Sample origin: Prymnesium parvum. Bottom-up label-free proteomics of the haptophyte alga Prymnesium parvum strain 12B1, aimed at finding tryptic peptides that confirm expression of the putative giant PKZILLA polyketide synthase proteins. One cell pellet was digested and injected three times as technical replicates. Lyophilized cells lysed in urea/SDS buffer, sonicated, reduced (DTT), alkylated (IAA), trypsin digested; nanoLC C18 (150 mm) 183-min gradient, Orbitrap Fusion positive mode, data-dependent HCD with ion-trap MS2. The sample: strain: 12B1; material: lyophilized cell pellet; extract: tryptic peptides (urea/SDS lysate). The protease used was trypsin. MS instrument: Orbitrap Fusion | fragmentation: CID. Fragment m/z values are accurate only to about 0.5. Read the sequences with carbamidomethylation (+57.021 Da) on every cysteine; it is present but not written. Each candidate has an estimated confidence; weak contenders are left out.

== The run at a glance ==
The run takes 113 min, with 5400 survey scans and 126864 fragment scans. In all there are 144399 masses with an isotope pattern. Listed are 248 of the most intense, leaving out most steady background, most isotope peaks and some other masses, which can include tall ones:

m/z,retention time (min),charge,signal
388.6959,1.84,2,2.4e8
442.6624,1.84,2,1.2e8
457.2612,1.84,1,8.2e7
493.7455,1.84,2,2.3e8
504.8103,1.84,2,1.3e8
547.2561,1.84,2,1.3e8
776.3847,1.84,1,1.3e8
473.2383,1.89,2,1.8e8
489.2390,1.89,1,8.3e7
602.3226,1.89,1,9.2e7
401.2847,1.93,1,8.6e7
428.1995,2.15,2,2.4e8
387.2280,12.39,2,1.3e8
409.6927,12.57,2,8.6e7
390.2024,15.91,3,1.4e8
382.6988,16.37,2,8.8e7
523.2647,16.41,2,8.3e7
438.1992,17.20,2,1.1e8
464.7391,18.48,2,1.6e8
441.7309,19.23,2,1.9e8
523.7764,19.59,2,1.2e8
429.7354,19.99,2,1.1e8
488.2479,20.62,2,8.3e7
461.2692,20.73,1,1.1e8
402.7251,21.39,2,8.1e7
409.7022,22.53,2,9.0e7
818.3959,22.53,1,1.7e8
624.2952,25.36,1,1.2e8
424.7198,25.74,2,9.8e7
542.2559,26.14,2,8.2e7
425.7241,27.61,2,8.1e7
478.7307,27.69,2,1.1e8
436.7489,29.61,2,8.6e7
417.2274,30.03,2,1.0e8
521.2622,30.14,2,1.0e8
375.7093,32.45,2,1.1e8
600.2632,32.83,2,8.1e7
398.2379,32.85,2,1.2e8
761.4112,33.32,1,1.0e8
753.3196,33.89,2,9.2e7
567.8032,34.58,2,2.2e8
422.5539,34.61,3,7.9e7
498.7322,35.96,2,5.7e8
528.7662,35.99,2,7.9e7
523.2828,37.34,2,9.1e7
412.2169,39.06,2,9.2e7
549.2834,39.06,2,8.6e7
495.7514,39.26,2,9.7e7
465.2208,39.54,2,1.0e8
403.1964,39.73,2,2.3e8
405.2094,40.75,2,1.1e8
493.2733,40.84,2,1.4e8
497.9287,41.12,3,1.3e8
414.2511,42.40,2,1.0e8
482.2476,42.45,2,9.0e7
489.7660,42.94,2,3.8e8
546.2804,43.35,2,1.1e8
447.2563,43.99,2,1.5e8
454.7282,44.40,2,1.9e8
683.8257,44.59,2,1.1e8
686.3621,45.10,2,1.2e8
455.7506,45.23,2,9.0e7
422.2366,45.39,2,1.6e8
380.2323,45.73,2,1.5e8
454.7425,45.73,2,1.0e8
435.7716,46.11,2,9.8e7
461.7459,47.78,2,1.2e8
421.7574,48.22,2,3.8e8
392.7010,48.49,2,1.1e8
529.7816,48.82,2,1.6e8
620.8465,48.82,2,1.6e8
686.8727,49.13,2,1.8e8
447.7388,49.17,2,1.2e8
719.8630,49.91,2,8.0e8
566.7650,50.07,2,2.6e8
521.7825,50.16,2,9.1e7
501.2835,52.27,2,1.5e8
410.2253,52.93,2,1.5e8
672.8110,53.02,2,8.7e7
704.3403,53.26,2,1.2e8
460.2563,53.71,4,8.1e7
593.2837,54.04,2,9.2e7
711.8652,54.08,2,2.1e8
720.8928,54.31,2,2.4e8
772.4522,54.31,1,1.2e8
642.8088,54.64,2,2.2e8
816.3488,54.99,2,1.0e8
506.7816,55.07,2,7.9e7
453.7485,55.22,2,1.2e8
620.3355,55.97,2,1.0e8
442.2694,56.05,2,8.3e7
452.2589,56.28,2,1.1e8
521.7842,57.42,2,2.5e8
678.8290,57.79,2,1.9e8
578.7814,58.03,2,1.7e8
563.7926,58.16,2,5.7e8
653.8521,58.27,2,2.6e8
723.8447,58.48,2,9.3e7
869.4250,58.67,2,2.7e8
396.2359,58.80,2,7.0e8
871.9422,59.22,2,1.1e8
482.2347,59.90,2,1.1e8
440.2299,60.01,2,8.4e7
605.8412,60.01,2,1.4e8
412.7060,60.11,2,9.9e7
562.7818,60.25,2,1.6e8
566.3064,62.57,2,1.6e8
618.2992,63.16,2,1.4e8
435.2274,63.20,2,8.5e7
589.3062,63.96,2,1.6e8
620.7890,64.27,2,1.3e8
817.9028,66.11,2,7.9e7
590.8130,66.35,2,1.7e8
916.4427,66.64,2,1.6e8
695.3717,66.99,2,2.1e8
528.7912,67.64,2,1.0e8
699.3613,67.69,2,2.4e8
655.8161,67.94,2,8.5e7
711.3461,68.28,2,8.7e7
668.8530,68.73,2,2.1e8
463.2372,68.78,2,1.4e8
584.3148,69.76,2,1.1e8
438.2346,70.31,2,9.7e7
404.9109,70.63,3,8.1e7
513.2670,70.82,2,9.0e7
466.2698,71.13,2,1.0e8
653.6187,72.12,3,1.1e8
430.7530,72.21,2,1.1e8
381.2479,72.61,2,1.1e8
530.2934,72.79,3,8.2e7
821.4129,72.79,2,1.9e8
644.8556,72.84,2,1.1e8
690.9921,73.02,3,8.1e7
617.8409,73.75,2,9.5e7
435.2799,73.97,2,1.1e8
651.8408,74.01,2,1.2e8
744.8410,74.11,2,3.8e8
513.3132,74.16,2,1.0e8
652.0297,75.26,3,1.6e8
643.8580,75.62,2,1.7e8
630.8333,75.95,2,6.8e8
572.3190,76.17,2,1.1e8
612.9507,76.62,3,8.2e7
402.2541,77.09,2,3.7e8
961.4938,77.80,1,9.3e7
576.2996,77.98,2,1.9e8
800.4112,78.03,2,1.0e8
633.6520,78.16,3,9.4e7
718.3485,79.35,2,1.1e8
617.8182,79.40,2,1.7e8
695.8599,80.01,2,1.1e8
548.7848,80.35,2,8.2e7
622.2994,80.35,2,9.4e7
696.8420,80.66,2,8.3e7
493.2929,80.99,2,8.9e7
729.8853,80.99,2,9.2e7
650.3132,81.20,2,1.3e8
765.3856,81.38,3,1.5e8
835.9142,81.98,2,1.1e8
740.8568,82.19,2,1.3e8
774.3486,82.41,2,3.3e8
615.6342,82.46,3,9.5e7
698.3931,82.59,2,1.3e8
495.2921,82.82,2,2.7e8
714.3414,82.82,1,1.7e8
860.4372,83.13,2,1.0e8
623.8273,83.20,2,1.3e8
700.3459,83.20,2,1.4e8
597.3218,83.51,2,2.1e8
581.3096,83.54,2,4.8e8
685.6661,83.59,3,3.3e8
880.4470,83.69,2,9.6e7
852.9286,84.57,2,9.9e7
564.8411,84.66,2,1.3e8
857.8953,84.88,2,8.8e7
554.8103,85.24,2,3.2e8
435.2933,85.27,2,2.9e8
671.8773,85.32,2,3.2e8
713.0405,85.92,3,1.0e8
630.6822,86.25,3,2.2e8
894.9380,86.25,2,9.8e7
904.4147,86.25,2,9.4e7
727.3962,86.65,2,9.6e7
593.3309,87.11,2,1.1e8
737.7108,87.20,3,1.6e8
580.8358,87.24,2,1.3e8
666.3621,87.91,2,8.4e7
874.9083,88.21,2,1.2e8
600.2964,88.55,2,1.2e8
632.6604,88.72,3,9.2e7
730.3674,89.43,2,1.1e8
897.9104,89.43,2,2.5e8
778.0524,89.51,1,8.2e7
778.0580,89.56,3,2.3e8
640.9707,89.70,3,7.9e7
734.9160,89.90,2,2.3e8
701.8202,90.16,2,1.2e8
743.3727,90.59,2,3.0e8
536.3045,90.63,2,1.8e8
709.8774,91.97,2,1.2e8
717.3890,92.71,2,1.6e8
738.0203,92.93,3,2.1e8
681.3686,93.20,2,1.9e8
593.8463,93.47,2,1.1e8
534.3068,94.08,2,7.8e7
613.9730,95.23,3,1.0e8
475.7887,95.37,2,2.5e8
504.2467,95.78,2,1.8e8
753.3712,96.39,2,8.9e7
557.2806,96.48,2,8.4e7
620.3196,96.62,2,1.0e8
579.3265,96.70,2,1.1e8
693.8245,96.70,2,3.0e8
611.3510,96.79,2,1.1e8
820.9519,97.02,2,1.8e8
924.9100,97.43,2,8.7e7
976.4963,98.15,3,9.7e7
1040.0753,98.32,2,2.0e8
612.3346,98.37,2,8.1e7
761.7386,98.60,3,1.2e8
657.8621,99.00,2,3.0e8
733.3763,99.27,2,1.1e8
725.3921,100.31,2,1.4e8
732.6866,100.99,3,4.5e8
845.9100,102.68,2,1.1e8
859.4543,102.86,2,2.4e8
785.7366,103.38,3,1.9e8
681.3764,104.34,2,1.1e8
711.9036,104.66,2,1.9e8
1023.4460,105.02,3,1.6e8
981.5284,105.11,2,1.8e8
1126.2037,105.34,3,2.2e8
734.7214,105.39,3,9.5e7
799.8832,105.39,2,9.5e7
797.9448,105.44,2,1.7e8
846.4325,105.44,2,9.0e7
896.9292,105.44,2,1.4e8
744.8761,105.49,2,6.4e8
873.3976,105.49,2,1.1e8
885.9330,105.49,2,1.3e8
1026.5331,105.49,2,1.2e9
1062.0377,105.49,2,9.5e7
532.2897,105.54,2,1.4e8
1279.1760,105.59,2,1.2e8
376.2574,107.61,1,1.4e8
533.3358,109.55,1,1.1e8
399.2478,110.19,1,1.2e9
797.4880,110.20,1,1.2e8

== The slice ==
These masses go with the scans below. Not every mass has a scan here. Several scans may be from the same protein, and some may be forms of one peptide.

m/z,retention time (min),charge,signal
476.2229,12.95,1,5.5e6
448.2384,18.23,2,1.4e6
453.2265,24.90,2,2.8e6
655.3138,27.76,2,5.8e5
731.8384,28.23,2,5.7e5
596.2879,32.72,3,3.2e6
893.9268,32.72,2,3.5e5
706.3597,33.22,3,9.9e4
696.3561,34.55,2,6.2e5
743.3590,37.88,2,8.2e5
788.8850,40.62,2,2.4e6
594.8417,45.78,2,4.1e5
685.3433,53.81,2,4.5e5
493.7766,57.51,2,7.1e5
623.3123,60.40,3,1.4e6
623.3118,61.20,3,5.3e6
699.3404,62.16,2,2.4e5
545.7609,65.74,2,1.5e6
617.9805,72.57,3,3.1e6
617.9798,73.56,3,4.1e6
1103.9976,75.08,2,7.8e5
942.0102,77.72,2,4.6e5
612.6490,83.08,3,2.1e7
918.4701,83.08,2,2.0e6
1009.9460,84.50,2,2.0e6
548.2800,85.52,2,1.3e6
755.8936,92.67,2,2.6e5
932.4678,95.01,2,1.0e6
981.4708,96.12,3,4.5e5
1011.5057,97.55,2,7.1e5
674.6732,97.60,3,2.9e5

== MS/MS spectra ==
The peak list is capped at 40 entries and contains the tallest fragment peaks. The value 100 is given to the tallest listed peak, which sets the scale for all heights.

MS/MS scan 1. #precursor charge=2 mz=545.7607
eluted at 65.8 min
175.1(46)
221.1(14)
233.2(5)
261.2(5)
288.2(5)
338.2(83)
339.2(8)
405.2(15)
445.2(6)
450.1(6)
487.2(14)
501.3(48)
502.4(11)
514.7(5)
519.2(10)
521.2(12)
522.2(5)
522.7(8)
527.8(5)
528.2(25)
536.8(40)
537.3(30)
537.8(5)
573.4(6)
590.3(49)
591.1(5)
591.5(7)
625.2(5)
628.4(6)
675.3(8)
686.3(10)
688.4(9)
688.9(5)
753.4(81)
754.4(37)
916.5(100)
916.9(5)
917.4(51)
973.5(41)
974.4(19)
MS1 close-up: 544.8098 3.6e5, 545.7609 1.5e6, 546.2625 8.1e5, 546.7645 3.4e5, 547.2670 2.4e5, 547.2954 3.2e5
Best candidate: KFENAYYGV (confidence 99%)
Protein: NADH dehydrogenase [ubiquinone] 1 alpha subcomplex subunit 8 (AB1Y20_009343, A0AB34K4A0)
Interpreted peaks:
175.1 y2
338.2 y3
501.3 y4
686.3 y6
405.2 b3
519.2 b4
590.3 b5
753.4 b6
916.5 b7
973.5 b8
487.2 b8^2+
573.4 b5-NH3
536.8 p-H2O^2+
502.4 y4 isotope
754.4 b6 isotope
974.4 b8 isotope

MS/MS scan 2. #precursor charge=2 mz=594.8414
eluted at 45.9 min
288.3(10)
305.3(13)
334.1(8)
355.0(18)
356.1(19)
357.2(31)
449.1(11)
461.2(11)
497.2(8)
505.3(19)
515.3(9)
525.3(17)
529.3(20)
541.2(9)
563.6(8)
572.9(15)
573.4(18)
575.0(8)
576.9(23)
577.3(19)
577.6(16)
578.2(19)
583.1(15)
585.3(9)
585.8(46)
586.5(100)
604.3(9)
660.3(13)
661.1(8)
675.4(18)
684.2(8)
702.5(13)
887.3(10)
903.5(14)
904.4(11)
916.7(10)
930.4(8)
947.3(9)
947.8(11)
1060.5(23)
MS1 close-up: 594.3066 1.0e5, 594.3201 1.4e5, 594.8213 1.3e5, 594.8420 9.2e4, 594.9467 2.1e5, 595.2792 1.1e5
Best candidate: KLETLVAEASK (confidence 99%)
Protein: Protein kinase domain-containing protein (AB1Y20_008528, A0AB34IQJ6)
Interpreted peaks:
305.3 y3
505.3 y5
604.3 y6
947.8 y9
1060.5 y10
585.3 b5
288.3 y3-NH3
585.8 p-H2O^2+

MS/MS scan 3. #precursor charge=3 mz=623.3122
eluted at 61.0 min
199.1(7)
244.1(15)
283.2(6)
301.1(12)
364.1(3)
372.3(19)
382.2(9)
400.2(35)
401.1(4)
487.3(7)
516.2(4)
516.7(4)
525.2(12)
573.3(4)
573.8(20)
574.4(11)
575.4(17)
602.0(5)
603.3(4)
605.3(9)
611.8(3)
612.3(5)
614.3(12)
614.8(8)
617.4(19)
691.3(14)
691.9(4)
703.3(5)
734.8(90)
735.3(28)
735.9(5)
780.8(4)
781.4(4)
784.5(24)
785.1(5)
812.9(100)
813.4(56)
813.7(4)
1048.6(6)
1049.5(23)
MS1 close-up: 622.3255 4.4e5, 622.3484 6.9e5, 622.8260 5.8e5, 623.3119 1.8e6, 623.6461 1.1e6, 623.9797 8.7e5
Best candidate: SGVGVSSM[Oxidation]GVM[Oxidation]KPELVMK (confidence 40%); else SGVGVSSM[Oxidation]GVMKPELVM[Oxidation]K (confidence 25%); else SGVGVSSMGVM[Oxidation]KPELVM[Oxidation]K (confidence 20%)
These differ only in where the modification sits.
Protein: V-type proton ATPase proteolipid subunit (AB1Y20_009433, A0AB34K3X4)
Interpreted peaks for the leading candidate:
691.3 y12^2+
734.8 y13^2+
784.5 y14^2+
812.9 y15^2+
575.4 y16^3+
244.1 b3
301.1 b4
400.2 b5
487.3 b6
283.2 b4-H2O
382.2 b5-H2O
703.3 b8-H2O
372.3 a5
574.4 b7 or y10^2+
617.4 p-H2O^3+
401.1 b5 isotope

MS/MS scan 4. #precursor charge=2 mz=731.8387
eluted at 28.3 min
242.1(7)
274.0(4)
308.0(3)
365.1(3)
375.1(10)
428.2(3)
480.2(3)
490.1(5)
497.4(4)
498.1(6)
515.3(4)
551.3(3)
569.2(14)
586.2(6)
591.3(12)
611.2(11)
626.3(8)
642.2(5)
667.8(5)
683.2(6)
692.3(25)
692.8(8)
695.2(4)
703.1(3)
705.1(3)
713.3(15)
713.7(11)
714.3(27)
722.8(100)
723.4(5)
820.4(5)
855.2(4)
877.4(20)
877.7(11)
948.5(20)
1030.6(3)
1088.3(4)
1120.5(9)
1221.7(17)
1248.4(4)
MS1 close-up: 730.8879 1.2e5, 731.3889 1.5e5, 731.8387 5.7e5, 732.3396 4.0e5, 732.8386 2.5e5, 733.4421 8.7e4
Best candidate: QLTGDAGQTTDAER (confidence 99%)
Protein: Protein kinase domain-containing protein (AB1Y20_008528, A0AB34IQJ6)
Interpreted peaks:
375.1 y3
490.1 y4
591.3 y5
692.3 y6
820.4 y7
877.4 y8
948.5 y9
1120.5 y11
1221.7 y12
611.2 y12^2+
667.8 y13^2+
242.1 b2
515.3 b5
586.2 b6
497.4 b5-H2O
498.1 b5-NH3
569.2 b6-NH3
626.3 b7-NH3
722.8 p-H2O^2+

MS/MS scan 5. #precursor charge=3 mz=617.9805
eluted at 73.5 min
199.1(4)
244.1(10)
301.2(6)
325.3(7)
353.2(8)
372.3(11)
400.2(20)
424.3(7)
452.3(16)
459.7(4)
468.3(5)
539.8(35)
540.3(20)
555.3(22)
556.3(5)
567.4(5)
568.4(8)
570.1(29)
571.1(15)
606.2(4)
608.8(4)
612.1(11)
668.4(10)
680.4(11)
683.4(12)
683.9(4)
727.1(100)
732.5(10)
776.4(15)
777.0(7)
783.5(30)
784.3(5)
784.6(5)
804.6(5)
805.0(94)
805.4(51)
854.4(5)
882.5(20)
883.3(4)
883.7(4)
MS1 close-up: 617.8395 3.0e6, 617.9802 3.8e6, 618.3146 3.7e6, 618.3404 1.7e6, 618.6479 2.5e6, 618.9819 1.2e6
Best candidate: SGVGVSSMGVMKPELVM[Oxidation]K (confidence 55%); else SGVGVSSMGVM[Oxidation]KPELVMK (confidence 25%); else SGVGVSSM[Oxidation]GVMKPELVMK (confidence 10%)
These differ only in where the modification sits.
Protein: V-type proton ATPase proteolipid subunit (AB1Y20_009433, A0AB34K3X4)
Interpreted peaks for the leading candidate:
732.5 y6
683.4 y12^2+
727.1 y13^2+
776.4 y14^2+
805.0 y15^2+
854.4 y16^2+
570.1 y16^3+
244.1 b3
301.2 b4
400.2 b5
353.2 b8^2+
372.3 a5
612.1 p-H2O^3+

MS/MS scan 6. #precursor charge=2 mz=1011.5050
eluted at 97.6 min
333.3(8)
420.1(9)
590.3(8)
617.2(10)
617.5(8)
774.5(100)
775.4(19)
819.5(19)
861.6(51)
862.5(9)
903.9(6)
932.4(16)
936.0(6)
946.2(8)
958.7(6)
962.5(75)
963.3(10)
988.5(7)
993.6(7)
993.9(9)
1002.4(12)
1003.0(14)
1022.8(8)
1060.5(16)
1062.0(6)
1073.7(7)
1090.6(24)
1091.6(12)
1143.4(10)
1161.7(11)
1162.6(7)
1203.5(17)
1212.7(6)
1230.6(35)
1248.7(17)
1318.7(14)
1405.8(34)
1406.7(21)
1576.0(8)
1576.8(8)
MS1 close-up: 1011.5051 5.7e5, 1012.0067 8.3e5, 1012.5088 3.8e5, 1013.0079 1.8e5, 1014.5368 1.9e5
Best candidate: IADFGLSDLQTSPSGLSGTR (confidence 99%)
Protein: Protein kinase domain-containing protein (AB1Y20_001470, A0AB34K9N7)
Interpreted peaks:
333.3 y3
420.1 y4
590.3 y6
774.5 y8
861.6 y9
962.5 y10
1090.6 y11
1203.5 y12
1318.7 y13
1405.8 y14
1576.0 y16
617.2 b6
819.5 b8
932.4 b9
1060.5 b10
1161.7 b11
1248.7 b12
1073.7 y11-NH3
946.2 y19-H2O^2+
1230.6 b12-H2O
1002.4 p-H2O^2+
775.4 y8 isotope
862.5 y9 isotope
963.3 y10 isotope
1091.6 y11 isotope
1162.6 b11 isotope
1406.7 y14 isotope
1576.8 y16 isotope

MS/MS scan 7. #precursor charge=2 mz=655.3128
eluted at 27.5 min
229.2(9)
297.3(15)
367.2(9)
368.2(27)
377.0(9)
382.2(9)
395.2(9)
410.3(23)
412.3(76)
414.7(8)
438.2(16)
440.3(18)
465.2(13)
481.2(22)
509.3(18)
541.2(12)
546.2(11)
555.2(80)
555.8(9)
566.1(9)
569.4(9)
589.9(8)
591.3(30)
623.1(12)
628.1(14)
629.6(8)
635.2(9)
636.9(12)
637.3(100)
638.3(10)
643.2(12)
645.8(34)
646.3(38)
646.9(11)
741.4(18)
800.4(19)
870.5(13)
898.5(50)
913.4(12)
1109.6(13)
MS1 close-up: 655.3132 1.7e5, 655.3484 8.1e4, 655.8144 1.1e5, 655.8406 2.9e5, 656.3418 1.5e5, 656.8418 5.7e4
Best candidate: AEPAAEAEEPPAK (confidence 90%)
Protein: NAD(P)(+)--arginine ADP-ribosyltransferase (AB1Y20_013272, A0AB34IL50)
Interpreted peaks:
412.3 y4
541.2 y5
741.4 y7
870.5 y8
1109.6 y11
555.2 y11^2+
440.3 b5
569.4 b6
898.5 b9
297.3 y3-H2O
395.2 y4-NH3
646.3 p-H2O^2+

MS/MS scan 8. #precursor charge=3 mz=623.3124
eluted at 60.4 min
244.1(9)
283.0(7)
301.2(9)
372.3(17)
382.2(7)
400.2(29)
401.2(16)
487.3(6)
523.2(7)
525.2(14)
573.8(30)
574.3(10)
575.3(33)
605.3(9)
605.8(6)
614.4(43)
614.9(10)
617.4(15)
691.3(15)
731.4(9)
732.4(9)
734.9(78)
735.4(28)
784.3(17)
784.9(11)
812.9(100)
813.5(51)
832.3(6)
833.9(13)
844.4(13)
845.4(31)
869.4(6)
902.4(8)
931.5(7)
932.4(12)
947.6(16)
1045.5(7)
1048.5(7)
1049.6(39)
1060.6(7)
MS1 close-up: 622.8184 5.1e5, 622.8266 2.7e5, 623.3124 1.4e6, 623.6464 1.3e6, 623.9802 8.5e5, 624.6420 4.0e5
Best candidate: SGVGVSSM[Oxidation]GVM[Oxidation]KPELVMK (confidence 40%); else SGVGVSSM[Oxidation]GVMKPELVM[Oxidation]K (confidence 30%); else SGVGVSSMGVM[Oxidation]KPELVM[Oxidation]K (confidence 20%)
These differ only in where the modification sits.
Protein: V-type proton ATPase proteolipid subunit (AB1Y20_009433, A0AB34K3X4)
Interpreted peaks for the leading candidate:
844.4 y7
691.3 y12^2+
734.9 y13^2+
784.3 y14^2+
523.2 y14^3+
812.9 y15^2+
575.3 y16^3+
244.1 b3
301.2 b4
400.2 b5
487.3 b6
283.0 b4-H2O
382.2 b5-H2O
372.3 a5
574.3 b7 or y10^2+
617.4 p-H2O^3+

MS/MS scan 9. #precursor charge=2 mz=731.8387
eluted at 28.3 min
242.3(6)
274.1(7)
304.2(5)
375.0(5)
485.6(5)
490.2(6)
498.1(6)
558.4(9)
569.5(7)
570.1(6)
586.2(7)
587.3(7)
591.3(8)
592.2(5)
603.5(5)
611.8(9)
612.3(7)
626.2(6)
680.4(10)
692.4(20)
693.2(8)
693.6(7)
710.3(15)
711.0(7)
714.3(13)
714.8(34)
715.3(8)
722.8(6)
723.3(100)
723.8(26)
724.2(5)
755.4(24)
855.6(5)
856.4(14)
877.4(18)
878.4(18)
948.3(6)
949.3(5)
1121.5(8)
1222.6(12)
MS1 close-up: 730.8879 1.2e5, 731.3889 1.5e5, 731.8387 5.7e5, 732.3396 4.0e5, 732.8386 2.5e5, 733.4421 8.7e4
The same precursor as scan 4 and at about the same time. The peaks in common include scan 4's b2, b6, y4, y5, y6, y8 and y9.
Best candidate: QLTGDAGQTTDAER (confidence 99%)
Protein: Protein kinase domain-containing protein (AB1Y20_008528, A0AB34IQJ6)
Interpreted peaks:
304.2 y2
490.2 y4
591.3 y5
692.4 y6
877.4 y8
948.3 y9
242.3 b2
586.2 b6
498.1 b5-NH3
626.2 b7-NH3
855.6 b9-NH3
558.4 a6
723.3 p-H2O^2+
723.8 p-NH3^2+
693.2 y6 isotope

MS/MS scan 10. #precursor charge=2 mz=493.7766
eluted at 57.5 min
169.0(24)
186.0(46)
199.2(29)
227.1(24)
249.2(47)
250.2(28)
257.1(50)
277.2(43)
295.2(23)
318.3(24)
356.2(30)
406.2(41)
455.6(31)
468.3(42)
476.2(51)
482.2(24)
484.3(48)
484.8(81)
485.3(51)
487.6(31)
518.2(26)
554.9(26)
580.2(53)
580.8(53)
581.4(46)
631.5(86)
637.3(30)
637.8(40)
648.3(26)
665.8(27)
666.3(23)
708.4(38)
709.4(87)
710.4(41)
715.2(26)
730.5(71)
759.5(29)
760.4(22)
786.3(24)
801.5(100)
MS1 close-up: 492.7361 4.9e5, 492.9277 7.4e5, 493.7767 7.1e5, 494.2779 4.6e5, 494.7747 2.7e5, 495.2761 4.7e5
Best candidate: GQAVLEELK (confidence 99%)
Protein: NAD(P)(+)--arginine ADP-ribosyltransferase (AB1Y20_013272, A0AB34IL50)
Interpreted peaks:
518.2 y4
631.5 y5
730.5 y6
801.5 y7
186.0 b2
257.1 b3
356.2 b4
169.0 b2-NH3
709.4 b7-H2O
484.8 p-H2O^2+
710.4 b7-H2O isotope

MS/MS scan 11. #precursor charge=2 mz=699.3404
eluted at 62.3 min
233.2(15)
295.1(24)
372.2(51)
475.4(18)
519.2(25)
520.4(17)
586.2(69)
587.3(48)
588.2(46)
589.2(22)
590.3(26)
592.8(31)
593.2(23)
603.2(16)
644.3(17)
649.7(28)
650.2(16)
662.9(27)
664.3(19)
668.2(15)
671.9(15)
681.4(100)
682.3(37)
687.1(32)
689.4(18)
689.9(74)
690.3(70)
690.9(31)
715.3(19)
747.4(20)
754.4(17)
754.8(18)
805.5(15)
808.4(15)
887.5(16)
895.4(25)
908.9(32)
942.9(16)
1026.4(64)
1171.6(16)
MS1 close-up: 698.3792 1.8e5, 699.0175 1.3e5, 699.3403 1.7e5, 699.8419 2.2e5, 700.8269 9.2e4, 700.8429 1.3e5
Best candidate: LLFESM[Oxidation]AAM[Oxidation]PQK (confidence 99%)
Protein: NAD(P)(+)--arginine ADP-ribosyltransferase (AB1Y20_013272, A0AB34IL50)
Interpreted peaks:
372.2 y3
519.2 y4
895.4 y8
1171.6 y10
586.2 y10^2+
1026.4 b9
644.3 y6-NH3
590.3 y5 or b5
808.4 y7 or b7
689.9 p-H2O^2+

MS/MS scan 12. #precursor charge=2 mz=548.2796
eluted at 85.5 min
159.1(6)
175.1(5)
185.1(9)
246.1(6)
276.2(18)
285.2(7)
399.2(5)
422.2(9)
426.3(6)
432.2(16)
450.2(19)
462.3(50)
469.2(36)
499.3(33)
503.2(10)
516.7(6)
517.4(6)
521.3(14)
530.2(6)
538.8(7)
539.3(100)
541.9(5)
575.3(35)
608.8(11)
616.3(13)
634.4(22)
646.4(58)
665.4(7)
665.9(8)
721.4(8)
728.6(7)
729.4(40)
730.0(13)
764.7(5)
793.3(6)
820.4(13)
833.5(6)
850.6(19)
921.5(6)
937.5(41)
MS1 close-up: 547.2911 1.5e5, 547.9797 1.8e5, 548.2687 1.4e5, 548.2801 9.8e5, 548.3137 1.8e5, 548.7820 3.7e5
Best candidate: SASGFALWTR (confidence 99%)
Protein: NAD(P)(+)--arginine ADP-ribosyltransferase (AB1Y20_013272, A0AB34IL50)
Interpreted peaks:
175.1 y1
276.2 y2
462.3 y3
575.3 y4
646.4 y5
793.3 y6
850.6 y7
937.5 y8
469.2 y8^2+
246.1 b3
450.2 b5
521.3 b6
634.4 b7
820.4 b8
921.5 b9
833.5 y7-NH3
285.2 b4-H2O
432.2 b5-H2O
503.2 b6-H2O
616.3 b7-H2O
422.2 a5
539.3 p-H2O^2+

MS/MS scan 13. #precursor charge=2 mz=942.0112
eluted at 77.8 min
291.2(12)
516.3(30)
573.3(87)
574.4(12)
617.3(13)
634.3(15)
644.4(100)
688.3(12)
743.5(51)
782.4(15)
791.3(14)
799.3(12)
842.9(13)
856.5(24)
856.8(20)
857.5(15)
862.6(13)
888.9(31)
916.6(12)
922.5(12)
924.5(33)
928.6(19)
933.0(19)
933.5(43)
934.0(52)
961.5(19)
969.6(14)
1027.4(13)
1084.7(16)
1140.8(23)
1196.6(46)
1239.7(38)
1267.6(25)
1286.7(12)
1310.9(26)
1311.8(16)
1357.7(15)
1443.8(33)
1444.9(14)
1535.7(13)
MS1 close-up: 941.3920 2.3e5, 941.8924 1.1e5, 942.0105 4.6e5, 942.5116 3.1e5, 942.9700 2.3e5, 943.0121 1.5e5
Best candidate: VVAAVSGNTDILVAGPGAGSK (confidence 99%)
Protein: NAD(P)(+)--arginine ADP-ribosyltransferase (AB1Y20_013272, A0AB34IL50)
Interpreted peaks:
291.2 y3
516.3 y6
573.3 y7
644.4 y8
743.5 y9
856.5 y10
969.6 y11
1084.7 y12
1443.8 y16
842.9 y19^2+
799.3 b9
1027.4 b11
1140.8 b12
1239.7 b13
1310.9 b14
782.4 b9-NH3
933.5 p-H2O^2+
934.0 p-NH3^2+
574.4 y7 isotope
1311.8 b14 isotope
1444.9 y16 isotope

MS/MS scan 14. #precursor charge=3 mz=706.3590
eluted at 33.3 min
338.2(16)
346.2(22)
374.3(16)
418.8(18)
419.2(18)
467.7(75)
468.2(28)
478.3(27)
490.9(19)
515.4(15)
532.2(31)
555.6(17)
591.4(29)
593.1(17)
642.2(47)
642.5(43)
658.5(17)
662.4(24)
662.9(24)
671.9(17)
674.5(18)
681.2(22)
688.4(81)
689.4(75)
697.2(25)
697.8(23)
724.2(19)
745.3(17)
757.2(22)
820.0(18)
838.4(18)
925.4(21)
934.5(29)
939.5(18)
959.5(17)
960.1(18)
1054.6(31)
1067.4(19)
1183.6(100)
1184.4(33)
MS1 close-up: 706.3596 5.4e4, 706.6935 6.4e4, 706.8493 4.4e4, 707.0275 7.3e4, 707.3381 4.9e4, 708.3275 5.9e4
Best candidate: AKAEVEEPAEEPPAEPPAKK (confidence 90%)
Protein: NAD(P)(+)--arginine ADP-ribosyltransferase (AB1Y20_013272, A0AB34IL50)
Interpreted peaks:
346.2 y3
419.2 y8^2+
934.5 y9
467.7 y9^2+
532.2 y10^2+
745.3 y14^2+
959.5 y18^2+
757.2 b7
925.4 b9
1054.6 b10
1183.6 b11
671.9 y13-H2O^2+
681.2 y13^2+ or b13-NH3^2+
1184.4 b11 isotope

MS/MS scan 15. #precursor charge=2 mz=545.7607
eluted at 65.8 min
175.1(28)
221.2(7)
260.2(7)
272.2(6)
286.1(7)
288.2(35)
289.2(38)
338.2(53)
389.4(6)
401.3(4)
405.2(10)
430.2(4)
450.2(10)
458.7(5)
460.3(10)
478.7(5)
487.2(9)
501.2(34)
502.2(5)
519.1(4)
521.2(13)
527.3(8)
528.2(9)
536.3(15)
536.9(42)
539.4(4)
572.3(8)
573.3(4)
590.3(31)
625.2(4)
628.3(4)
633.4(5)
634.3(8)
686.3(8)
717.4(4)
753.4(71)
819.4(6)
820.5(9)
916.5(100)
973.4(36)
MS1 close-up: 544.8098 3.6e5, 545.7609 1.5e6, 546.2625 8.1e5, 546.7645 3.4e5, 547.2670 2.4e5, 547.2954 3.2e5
The same precursor as scan 1 and at about the same time. Shared peaks include scan 1's b6, b7, b8, b8^2+, y2, y3, y4 and y6.
Best candidate: KFENAYYGV (confidence 99%)
Protein: NADH dehydrogenase [ubiquinone] 1 alpha subcomplex subunit 8 (AB1Y20_009343, A0AB34K4A0)
Interpreted peaks:
175.1 y2
338.2 y3
501.2 y4
686.3 y6
405.2 b3
260.2 b4^2+
590.3 b5
753.4 b6
916.5 b7
973.4 b8
487.2 b8^2+
536.9 p-H2O^2+

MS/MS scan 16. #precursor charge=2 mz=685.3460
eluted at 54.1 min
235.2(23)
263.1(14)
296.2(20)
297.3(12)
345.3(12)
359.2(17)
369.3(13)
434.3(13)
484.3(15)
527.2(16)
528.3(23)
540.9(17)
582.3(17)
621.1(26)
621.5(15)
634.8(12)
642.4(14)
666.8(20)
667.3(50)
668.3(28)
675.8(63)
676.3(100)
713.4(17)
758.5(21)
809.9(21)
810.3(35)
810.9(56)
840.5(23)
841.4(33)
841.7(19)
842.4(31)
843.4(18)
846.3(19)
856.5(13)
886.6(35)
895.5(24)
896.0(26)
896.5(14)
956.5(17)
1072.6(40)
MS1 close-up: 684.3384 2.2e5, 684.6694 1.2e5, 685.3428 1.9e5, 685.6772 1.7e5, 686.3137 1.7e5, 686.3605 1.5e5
Best candidate: ALETIEADPAPSR (confidence 90%)
Protein: EF-hand domain-containing protein (AB1Y20_013991, A0AB34IEV2)
Interpreted peaks:
359.2 y3
527.2 y5
642.4 y6
713.4 y7
842.4 y8
528.3 b5
843.4 b8
296.2 b3-H2O
676.3 p-H2O^2+

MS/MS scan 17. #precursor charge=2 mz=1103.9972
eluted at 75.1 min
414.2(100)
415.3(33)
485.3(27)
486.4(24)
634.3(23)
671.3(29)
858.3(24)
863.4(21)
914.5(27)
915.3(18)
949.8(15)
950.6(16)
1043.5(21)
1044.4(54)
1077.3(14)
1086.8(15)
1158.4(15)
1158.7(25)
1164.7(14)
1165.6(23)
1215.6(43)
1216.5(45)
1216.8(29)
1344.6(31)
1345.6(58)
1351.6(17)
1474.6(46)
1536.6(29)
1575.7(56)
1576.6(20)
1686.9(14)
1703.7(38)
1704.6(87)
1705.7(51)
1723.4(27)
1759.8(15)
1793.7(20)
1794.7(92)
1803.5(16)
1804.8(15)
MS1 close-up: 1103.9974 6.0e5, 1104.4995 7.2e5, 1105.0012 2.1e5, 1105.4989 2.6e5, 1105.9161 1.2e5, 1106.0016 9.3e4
Best candidate: YQLVETEEGDEGGEGEAPLGK (confidence 90%)
Protein: NAD(P)(+)--arginine ADP-ribosyltransferase (AB1Y20_013272, A0AB34IL50)
Interpreted peaks:
414.2 y4
485.3 y5
671.3 y7
914.5 y10
1043.5 y11
1158.4 y12
1215.6 y13
1344.6 y14
1703.7 y17
863.4 b7
1536.6 b14
1793.7 b17
1575.7 b15-H2O
1704.6 b16-H2O
415.3 y4 isotope
915.3 y10 isotope
1705.7 b16-H2O isotope

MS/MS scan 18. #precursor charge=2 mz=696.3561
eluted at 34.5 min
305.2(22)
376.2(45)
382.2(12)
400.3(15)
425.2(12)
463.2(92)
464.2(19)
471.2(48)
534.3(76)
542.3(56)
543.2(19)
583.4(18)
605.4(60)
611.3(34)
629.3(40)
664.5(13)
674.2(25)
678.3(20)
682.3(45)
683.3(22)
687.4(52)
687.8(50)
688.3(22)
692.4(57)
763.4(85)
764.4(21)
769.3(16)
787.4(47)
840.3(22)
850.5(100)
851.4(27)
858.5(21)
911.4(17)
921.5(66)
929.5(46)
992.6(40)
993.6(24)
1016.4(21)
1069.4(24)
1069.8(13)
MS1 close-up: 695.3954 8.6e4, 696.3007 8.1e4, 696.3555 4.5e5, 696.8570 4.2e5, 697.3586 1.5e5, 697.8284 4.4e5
Best candidate: AAVSAAASASAASASAK (confidence 99%)
Protein: J domain-containing protein (AB1Y20_005561, A0AB34J4M1)
Interpreted peaks:
305.2 y3
376.2 y4
463.2 y5
534.3 y6
605.4 y7
692.4 y8
763.4 y9
850.5 y10
921.5 y11
992.6 y12
400.3 b5
471.2 b6
542.3 b7
629.3 b8
787.4 b10
858.5 b11
929.5 b12
1016.4 b13
382.2 b5-H2O
611.3 b8-H2O
769.3 b10-H2O
911.4 b12-H2O
687.4 p-H2O^2+
464.2 y5 isotope
543.2 b7 isotope
764.4 y9 isotope
851.4 y10 isotope
993.6 y12 isotope

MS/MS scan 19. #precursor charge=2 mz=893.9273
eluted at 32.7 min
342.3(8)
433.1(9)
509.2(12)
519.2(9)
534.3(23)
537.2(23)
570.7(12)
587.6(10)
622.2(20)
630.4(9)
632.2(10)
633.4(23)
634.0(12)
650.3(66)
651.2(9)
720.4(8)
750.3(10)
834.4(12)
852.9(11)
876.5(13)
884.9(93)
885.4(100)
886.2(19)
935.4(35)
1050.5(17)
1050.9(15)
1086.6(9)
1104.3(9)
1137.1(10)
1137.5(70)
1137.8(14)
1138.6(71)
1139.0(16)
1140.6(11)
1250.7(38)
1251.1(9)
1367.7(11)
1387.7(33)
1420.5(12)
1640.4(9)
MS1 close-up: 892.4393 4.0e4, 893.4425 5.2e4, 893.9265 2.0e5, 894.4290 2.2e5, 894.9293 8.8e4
Best candidate: EAAQHISDNSSINSSVK (confidence 99%)
Protein: NAD(P)(+)--arginine ADP-ribosyltransferase (AB1Y20_013272, A0AB34IL50)
Interpreted peaks:
534.3 y5
935.4 y9
1050.5 y10
1137.5 y11
1250.7 y12
1387.7 y13
537.2 b5
650.3 b6
1140.6 b11
1367.7 b13
630.4 y6-NH3
519.2 b5-H2O
632.2 b6-H2O
633.4 b6-NH3
720.4 b7-NH3
834.4 b8-H2O
509.2 a5
622.2 a6
885.4 p-H2O^2+
651.2 b6 isotope

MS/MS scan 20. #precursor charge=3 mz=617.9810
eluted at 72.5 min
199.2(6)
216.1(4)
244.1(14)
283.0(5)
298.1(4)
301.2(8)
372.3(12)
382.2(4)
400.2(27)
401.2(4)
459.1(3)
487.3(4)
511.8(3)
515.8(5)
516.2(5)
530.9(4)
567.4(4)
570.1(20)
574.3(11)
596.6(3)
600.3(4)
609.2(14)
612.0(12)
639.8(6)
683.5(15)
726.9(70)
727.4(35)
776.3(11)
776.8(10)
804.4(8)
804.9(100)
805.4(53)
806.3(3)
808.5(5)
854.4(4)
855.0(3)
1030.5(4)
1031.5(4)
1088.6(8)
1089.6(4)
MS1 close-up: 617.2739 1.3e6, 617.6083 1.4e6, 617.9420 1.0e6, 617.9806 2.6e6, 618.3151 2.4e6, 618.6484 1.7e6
Best candidate: SGVGVSSMGVM[Oxidation]KPELVMK (confidence 45%); else SGVGVSSMGVMKPELVM[Oxidation]K (confidence 25%); else SGVGVSSM[Oxidation]GVMKPELVMK (confidence 20%)
These differ only in where the modification sits.
Protein: V-type proton ATPase proteolipid subunit (AB1Y20_009433, A0AB34K3X4)
Interpreted peaks for the leading candidate:
639.8 y11^2+
683.5 y12^2+
726.9 y13^2+
776.3 y14^2+
804.9 y15^2+
854.4 y16^2+
570.1 y16^3+
244.1 b3
301.2 b4
400.2 b5
487.3 b6
216.1 a3
372.3 a5
574.3 b7 or y10^2+
612.0 p-H2O^3+
401.2 b5 isotope

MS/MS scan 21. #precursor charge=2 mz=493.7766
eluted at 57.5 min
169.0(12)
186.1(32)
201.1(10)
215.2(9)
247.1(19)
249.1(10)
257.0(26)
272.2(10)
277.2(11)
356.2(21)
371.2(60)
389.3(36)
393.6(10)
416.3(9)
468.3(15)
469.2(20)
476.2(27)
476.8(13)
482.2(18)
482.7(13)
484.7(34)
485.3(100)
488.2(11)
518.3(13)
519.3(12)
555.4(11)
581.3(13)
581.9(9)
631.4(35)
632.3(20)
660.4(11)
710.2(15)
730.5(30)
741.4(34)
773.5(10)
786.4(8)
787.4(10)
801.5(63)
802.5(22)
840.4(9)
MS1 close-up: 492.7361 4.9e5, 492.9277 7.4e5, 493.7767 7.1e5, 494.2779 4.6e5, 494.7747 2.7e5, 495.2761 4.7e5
The same precursor as scan 10 and at about the same time. The peaks in common include scan 10's b2, b3, b4, y4, y5, y6 and y7.
Best candidate: GQAVLEELK (confidence 99%)
Protein: NAD(P)(+)--arginine ADP-ribosyltransferase (AB1Y20_013272, A0AB34IL50)
Interpreted peaks:
389.3 y3
518.3 y4
631.4 y5
730.5 y6
801.5 y7
186.1 b2
257.0 b3
356.2 b4
469.2 b5
840.4 b8
371.2 y3-H2O
169.0 b2-NH3
581.3 b6-NH3
484.7 p-H2O^2+
802.5 y7 isotope

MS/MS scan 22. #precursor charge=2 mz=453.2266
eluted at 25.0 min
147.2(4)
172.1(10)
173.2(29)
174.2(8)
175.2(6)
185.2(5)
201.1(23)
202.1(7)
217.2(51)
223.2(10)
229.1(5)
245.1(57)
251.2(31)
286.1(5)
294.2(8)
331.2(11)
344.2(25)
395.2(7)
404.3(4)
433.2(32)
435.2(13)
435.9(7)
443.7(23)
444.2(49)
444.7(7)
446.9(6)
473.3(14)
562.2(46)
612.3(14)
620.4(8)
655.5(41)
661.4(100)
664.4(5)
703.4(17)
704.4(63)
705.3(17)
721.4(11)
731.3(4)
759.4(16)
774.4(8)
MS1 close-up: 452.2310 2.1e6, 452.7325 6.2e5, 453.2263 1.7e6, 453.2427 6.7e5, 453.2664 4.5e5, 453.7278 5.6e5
Best candidate: MLVEGSNR (confidence 99%)
Protein: Proteasome subunit alpha type (AB1Y20_018572, A0AB34JSD9)
Interpreted peaks:
433.2 y4
562.2 y5
661.4 y6
331.2 y6^2+
774.4 y7
245.1 b2
344.2 b3
473.3 b4
731.3 b7
217.2 a2
703.4 a7
444.2 p-H2O^2+

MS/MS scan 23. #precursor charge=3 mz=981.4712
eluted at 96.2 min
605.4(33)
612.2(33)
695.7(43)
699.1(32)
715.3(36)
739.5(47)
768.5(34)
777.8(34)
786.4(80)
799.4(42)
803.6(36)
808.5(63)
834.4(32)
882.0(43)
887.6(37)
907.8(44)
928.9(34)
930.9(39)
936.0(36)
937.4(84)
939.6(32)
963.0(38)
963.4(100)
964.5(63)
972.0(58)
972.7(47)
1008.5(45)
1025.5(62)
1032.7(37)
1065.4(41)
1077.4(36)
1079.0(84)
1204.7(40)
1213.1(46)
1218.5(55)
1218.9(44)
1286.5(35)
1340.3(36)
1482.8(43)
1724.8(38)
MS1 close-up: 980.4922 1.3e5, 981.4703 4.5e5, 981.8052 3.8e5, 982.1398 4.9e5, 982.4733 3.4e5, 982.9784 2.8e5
Best candidate: SLALDGSAAPAAGGGAEQAEPIAEGGDGSIFR (confidence 90%)
Protein: Protein kinase domain-containing protein (AB1Y20_001470, A0AB34K9N7)
Interpreted peaks:
808.5 y8
937.4 y9
1008.5 y10
1218.5 y12
930.9 y19^2+
1079.0 y23^2+
715.3 b8
786.4 b9
1025.5 b12
699.1 b17^2+
1724.8 b20

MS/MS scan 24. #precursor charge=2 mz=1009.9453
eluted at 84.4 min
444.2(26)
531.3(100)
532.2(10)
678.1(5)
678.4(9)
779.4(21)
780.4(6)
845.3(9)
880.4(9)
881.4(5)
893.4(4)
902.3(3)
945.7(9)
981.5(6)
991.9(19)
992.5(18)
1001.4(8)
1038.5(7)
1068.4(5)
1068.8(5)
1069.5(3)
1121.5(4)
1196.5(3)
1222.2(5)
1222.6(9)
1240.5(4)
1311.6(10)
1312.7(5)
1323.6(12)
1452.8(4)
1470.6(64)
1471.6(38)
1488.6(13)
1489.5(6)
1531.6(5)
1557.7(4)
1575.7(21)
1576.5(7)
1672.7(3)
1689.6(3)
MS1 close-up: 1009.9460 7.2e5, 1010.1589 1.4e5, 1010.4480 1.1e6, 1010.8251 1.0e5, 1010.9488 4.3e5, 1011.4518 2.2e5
Best candidate: [Acetyl]-SSIGTGYDQSTTTFSPDGR (confidence 99%)
Protein: Proteasome subunit alpha type (AB1Y20_018572, A0AB34JSD9)
Interpreted peaks:
444.2 y4
531.3 y5
678.4 y6
779.4 y7
880.4 y8
981.5 y9
1068.4 y10
1196.5 y11
1311.6 y12
1531.6 y14
1689.6 y16
845.3 y16^2+
945.7 y18^2+
1038.5 b10
1240.5 b12
1488.6 b14
1575.7 b15
1121.5 b11-H2O
1222.6 b12-H2O
1323.6 b13-H2O
1470.6 b14-H2O
1557.7 b15-H2O
532.2 y5 isotope
780.4 y7 isotope
881.4 y8 isotope
1312.7 y12 isotope
1471.6 b14-H2O isotope
1489.5 b14 isotope
1576.5 b15 isotope

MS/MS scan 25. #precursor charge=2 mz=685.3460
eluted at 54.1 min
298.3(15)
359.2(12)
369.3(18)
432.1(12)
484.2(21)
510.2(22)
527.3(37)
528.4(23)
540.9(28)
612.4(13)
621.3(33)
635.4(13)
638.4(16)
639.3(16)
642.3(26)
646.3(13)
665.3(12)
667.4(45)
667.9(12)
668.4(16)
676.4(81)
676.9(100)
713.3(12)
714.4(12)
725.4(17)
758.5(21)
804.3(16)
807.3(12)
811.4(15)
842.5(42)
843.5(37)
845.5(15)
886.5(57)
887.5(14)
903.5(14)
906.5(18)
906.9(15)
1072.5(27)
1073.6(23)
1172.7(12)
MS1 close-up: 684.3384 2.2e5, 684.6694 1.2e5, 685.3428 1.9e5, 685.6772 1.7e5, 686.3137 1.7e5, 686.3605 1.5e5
The same precursor as scan 16 and at about the same time. Recurring here: scan 16's b5, y3, y5, y6, y7 and y8.
Best candidate: ALETIEADPAPSR (confidence 90%)
Protein: EF-hand domain-containing protein (AB1Y20_013991, A0AB34IEV2)
Interpreted peaks:
359.2 y3
527.3 y5
642.3 y6
713.3 y7
842.5 y8
528.4 b5
639.3 b6-H2O
510.2 y5-NH3 or b5-H2O
676.4 p-H2O^2+

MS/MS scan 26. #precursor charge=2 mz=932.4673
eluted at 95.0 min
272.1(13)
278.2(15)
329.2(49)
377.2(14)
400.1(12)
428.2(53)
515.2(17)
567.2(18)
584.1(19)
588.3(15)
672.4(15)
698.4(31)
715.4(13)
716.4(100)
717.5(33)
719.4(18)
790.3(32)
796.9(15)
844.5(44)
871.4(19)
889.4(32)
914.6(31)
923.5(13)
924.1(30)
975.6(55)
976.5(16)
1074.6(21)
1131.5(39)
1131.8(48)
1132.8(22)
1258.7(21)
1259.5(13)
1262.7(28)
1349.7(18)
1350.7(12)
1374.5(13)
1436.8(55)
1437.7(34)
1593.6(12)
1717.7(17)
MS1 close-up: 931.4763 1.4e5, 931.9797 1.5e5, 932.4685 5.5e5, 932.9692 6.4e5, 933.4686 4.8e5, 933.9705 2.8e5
Best candidate: [Formyl]-SGVGVSSMGVMKPELVMK (confidence 90%)
Protein: V-type proton ATPase proteolipid subunit (AB1Y20_009433, A0AB34K3X4)
Interpreted peaks:
278.2 y2
377.2 y3
716.4 y6
844.5 y7
975.6 y8
1074.6 y9
1131.8 y10
1262.7 y11
1349.7 y12
1436.8 y13
796.9 y15^2+
272.1 b3
329.2 b4
428.2 b5
515.2 b6
790.3 b9
889.4 b10
1717.7 b17
698.4 y6-H2O
715.4 b8-H2O
871.4 b10-H2O
400.1 a5
923.5 p-H2O^2+
717.5 y6 isotope
976.5 y8 isotope
1132.8 y10 isotope
1350.7 y12 isotope
1437.7 y13 isotope

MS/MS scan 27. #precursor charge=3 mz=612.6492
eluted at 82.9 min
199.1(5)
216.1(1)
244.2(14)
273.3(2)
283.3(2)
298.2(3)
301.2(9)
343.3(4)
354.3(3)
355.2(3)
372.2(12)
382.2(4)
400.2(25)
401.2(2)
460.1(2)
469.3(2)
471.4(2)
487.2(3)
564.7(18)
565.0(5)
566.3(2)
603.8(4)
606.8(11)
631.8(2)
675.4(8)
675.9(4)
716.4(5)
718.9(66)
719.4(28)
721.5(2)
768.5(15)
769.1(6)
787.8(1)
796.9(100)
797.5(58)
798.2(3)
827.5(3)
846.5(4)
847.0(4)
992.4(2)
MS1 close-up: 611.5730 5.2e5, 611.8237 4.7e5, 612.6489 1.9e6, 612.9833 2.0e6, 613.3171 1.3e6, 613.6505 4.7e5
Compared with scan 26, this peptide measures about 27.99 Da lighter. Recurring here: that scan's y6 and y15^2+. Shifted by that mass: scan 26's b3 to 244.2, b4 to 301.2, b5 to 400.2, b6 to 487.2.
Best candidate: SGVGVSSMGVMKPELVMK (confidence 99%)
Protein: V-type proton ATPase proteolipid subunit (AB1Y20_009433, A0AB34K3X4)
Interpreted peaks:
716.4 y6
675.4 y12^2+
718.9 y13^2+
768.5 y14^2+
796.9 y15^2+
846.5 y16^2+
564.7 y16^3+
244.2 b3
301.2 b4
400.2 b5
487.2 b6
992.4 b11
827.5 y7-NH3
372.2 a5 or y10-H2O^3+
606.8 p-H2O^3+
401.2 b5 isotope

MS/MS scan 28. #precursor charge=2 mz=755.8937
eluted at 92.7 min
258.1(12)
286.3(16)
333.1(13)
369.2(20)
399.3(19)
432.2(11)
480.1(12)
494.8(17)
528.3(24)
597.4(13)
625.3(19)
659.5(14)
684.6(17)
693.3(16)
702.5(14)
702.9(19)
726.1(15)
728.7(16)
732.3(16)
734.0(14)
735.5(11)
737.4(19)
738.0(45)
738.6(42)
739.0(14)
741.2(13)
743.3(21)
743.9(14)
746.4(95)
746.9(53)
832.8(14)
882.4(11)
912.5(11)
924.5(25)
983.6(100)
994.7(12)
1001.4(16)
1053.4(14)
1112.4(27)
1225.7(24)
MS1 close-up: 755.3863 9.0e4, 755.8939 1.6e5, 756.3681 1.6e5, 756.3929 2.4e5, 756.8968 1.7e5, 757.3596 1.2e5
Best candidate: WVLEPINPVGDGSK (confidence 90%)
Protein: Uncharacterized protein (AB1Y20_017915, A0AB34JLZ9)
Interpreted peaks:
659.5 y7
983.6 y10
1112.4 y11
1225.7 y12
286.3 b2
399.3 b3
528.3 b4
625.3 b5
738.6 b6
258.1 a2
597.4 a5
746.9 p-H2O^2+

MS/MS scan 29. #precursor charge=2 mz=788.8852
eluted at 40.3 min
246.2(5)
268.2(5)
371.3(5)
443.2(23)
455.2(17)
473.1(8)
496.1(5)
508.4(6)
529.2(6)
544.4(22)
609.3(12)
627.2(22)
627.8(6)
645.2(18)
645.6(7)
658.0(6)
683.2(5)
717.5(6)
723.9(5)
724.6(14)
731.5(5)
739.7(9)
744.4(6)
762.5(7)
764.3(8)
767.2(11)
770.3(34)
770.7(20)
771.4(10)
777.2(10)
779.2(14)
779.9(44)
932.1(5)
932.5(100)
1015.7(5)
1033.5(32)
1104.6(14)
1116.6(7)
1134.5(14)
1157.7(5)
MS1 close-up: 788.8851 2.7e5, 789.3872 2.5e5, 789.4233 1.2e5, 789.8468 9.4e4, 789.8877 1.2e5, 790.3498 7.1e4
Best candidate: AAASTAATPAGYTPGGGR (confidence 90%)
Protein: NAD(P)(+)--arginine ADP-ribosyltransferase (AB1Y20_013272, A0AB34IL50)
Interpreted peaks:
443.2 y5
764.3 y8
932.5 y10
1033.5 y11
1104.6 y12
473.1 b6
645.2 b8
1134.5 b13
1157.7 y13-H2O
744.4 y17-H2O^2+
455.2 b6-H2O
627.2 b8-H2O
724.6 b9-H2O
1116.6 b13-H2O
544.4 y6 or b7
779.9 p-H2O^2+

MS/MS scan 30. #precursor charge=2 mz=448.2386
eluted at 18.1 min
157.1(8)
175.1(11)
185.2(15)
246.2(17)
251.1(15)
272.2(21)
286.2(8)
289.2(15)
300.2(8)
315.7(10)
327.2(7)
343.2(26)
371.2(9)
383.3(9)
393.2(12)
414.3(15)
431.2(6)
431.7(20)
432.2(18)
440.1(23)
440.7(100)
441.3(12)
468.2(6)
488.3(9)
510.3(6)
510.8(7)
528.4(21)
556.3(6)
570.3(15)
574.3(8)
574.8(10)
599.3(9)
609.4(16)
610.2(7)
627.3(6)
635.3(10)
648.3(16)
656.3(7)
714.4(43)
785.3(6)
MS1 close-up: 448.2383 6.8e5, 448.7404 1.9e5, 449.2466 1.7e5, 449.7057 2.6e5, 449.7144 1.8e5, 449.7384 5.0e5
Best candidate: HLAAAADAR (confidence 85%); else something else (confidence 15%)
Interpreted peaks:
175.1 y1
246.2 y2
432.2 y4
574.3 y6
251.1 b2
393.2 b4
157.1 y1-H2O
343.2 y3-H2O
556.3 y6-H2O
627.3 y7-H2O

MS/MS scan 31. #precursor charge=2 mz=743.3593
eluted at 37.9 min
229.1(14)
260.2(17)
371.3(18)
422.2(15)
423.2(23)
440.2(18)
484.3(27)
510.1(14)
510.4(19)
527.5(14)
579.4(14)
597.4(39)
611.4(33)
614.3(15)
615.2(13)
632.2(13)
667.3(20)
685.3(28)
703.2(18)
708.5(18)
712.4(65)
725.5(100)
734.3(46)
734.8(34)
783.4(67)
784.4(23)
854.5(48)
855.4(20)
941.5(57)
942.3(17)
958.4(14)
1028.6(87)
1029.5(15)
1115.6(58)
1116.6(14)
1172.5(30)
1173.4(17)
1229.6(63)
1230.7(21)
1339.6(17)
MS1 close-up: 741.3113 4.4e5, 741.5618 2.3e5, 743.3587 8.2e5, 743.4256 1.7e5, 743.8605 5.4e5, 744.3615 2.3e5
Best candidate: AGGAGGSSSAATTSYIK (confidence 99%)
Protein: Uncharacterized protein (AB1Y20_001203, A0AB34KAE5)
Interpreted peaks:
260.2 y2
423.2 y3
510.4 y4
611.4 y5
712.4 y6
783.4 y7
854.5 y8
941.5 y9
1028.6 y10
1115.6 y11
1172.5 y12
1229.6 y13
371.3 b6
632.2 b9
703.2 b10
1339.6 b16
440.2 b7-H2O
614.3 b9-H2O
685.3 b10-H2O
958.4 b13-H2O
229.1 a4
734.3 p-H2O^2+
784.4 y7 isotope
855.4 y8 isotope
942.3 y9 isotope
1029.5 y10 isotope
1116.6 y11 isotope
1173.4 y12 isotope
1230.7 y13 isotope

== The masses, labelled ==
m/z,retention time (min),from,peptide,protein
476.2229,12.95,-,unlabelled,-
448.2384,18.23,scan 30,HLAAAADAR,-
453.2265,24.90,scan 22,MLVEGSNR,Proteasome subunit alpha type (A0AB34JSD9)
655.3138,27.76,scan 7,AEPAAEAEEPPAK,NAD(P)(+)--arginine ADP-ribosyltransferase (A0AB34IL50)
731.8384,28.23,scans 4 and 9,QLTGDAGQTTDAER,Protein kinase domain-containing protein (A0AB34IQJ6)
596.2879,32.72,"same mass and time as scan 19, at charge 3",EAAQHISDNSSINSSVK,NAD(P)(+)--arginine ADP-ribosyltransferase (A0AB34IL50)
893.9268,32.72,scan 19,EAAQHISDNSSINSSVK,NAD(P)(+)--arginine ADP-ribosyltransferase (A0AB34IL50)
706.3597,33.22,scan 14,AKAEVEEPAEEPPAEPPAKK,NAD(P)(+)--arginine ADP-ribosyltransferase (A0AB34IL50)
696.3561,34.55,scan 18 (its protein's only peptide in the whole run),AAVSAAASASAASASAK,J domain-containing protein (A0AB34J4M1) (rests on one peptide)
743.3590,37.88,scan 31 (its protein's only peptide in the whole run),AGGAGGSSSAATTSYIK,Uncharacterized protein (A0AB34KAE5) (rests on one peptide)
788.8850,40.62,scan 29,AAASTAATPAGYTPGGGR,NAD(P)(+)--arginine ADP-ribosyltransferase (A0AB34IL50)
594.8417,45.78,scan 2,KLETLVAEASK,Protein kinase domain-containing protein (A0AB34IQJ6)
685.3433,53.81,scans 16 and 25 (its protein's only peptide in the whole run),ALETIEADPAPSR,EF-hand domain-containing protein (A0AB34IEV2) (rests on one peptide)
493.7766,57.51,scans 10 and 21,GQAVLEELK,NAD(P)(+)--arginine ADP-ribosyltransferase (A0AB34IL50)
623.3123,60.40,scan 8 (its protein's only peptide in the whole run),SGVGVSSM[Oxidation]GVM[Oxidation]KPELVMK (site uncertain),V-type proton ATPase proteolipid subunit (A0AB34K3X4) (rests on one peptide)
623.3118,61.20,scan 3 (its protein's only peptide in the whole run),SGVGVSSM[Oxidation]GVM[Oxidation]KPELVMK (site uncertain),V-type proton ATPase proteolipid subunit (A0AB34K3X4) (rests on one peptide)
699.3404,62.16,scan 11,LLFESM[Oxidation]AAM[Oxidation]PQK,NAD(P)(+)--arginine ADP-ribosyltransferase (A0AB34IL50)
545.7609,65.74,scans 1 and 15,KFENAYYGV,NADH dehydrogenase [ubiquinone] 1 alpha subcomplex subunit 8 (A0AB34K4A0)
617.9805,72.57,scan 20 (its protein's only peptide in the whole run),SGVGVSSMGVM[Oxidation]KPELVMK (site uncertain),V-type proton ATPase proteolipid subunit (A0AB34K3X4) (rests on one peptide)
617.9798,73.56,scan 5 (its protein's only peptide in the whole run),SGVGVSSMGVMKPELVM[Oxidation]K (site uncertain),V-type proton ATPase proteolipid subunit (A0AB34K3X4) (rests on one peptide)
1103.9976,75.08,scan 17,YQLVETEEGDEGGEGEAPLGK,NAD(P)(+)--arginine ADP-ribosyltransferase (A0AB34IL50)
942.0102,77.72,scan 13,VVAAVSGNTDILVAGPGAGSK,NAD(P)(+)--arginine ADP-ribosyltransferase (A0AB34IL50)
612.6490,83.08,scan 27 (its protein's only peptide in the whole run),SGVGVSSMGVMKPELVMK,V-type proton ATPase proteolipid subunit (A0AB34K3X4) (rests on one peptide)
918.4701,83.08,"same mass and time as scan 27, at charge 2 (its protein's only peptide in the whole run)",SGVGVSSMGVMKPELVMK,V-type proton ATPase proteolipid subunit (A0AB34K3X4) (rests on one peptide)
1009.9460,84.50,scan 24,[Acetyl]-SSIGTGYDQSTTTFSPDGR,Proteasome subunit alpha type (A0AB34JSD9)
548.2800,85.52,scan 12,SASGFALWTR,NAD(P)(+)--arginine ADP-ribosyltransferase (A0AB34IL50)
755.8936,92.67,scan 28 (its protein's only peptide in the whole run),WVLEPINPVGDGSK,Uncharacterized protein (A0AB34JLZ9) (rests on one peptide)
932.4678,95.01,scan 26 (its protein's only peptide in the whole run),[Formyl]-SGVGVSSMGVMKPELVMK,V-type proton ATPase proteolipid subunit (A0AB34K3X4) (rests on one peptide)
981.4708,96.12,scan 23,SLALDGSAAPAAGGGAEQAEPIAEGGDGSIFR,Protein kinase domain-containing protein (A0AB34K9N7)
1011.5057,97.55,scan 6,IADFGLSDLQTSPSGLSGTR,Protein kinase domain-containing protein (A0AB34K9N7)
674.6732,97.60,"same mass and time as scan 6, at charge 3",IADFGLSDLQTSPSGLSGTR,Protein kinase domain-containing protein (A0AB34K9N7)

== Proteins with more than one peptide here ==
- Scans 2, 4 and 9: 2 peptides of Protein kinase domain-containing protein (AB1Y20_008528, A0AB34IQJ6). These scans cover residues 69-79 and 268-281 of its 344 residues.
- Scans 6 and 23: 2 peptides of Protein kinase domain-containing protein (AB1Y20_001470, A0AB34K9N7). These scans cover residues 45-76 and 224-243 of its 515 residues.
- Scans 7, 10, 11, 12, 13, 14, 17, 19, 21 and 29: 9 peptides of NAD(P)(+)--arginine ADP-ribosyltransferase (AB1Y20_013272, A0AB34IL50). These scans cover residues 32-52, 112-131, 138-150, 170-187, 231-240, 292-312, 321-329, 434-450 and 507-518 of its 623 residues.
- Scans 22 and 24: 2 peptides of Proteasome subunit alpha type (AB1Y20_018572, A0AB34JSD9). These scans cover residues 2-20 and 58-65 of its 248 residues.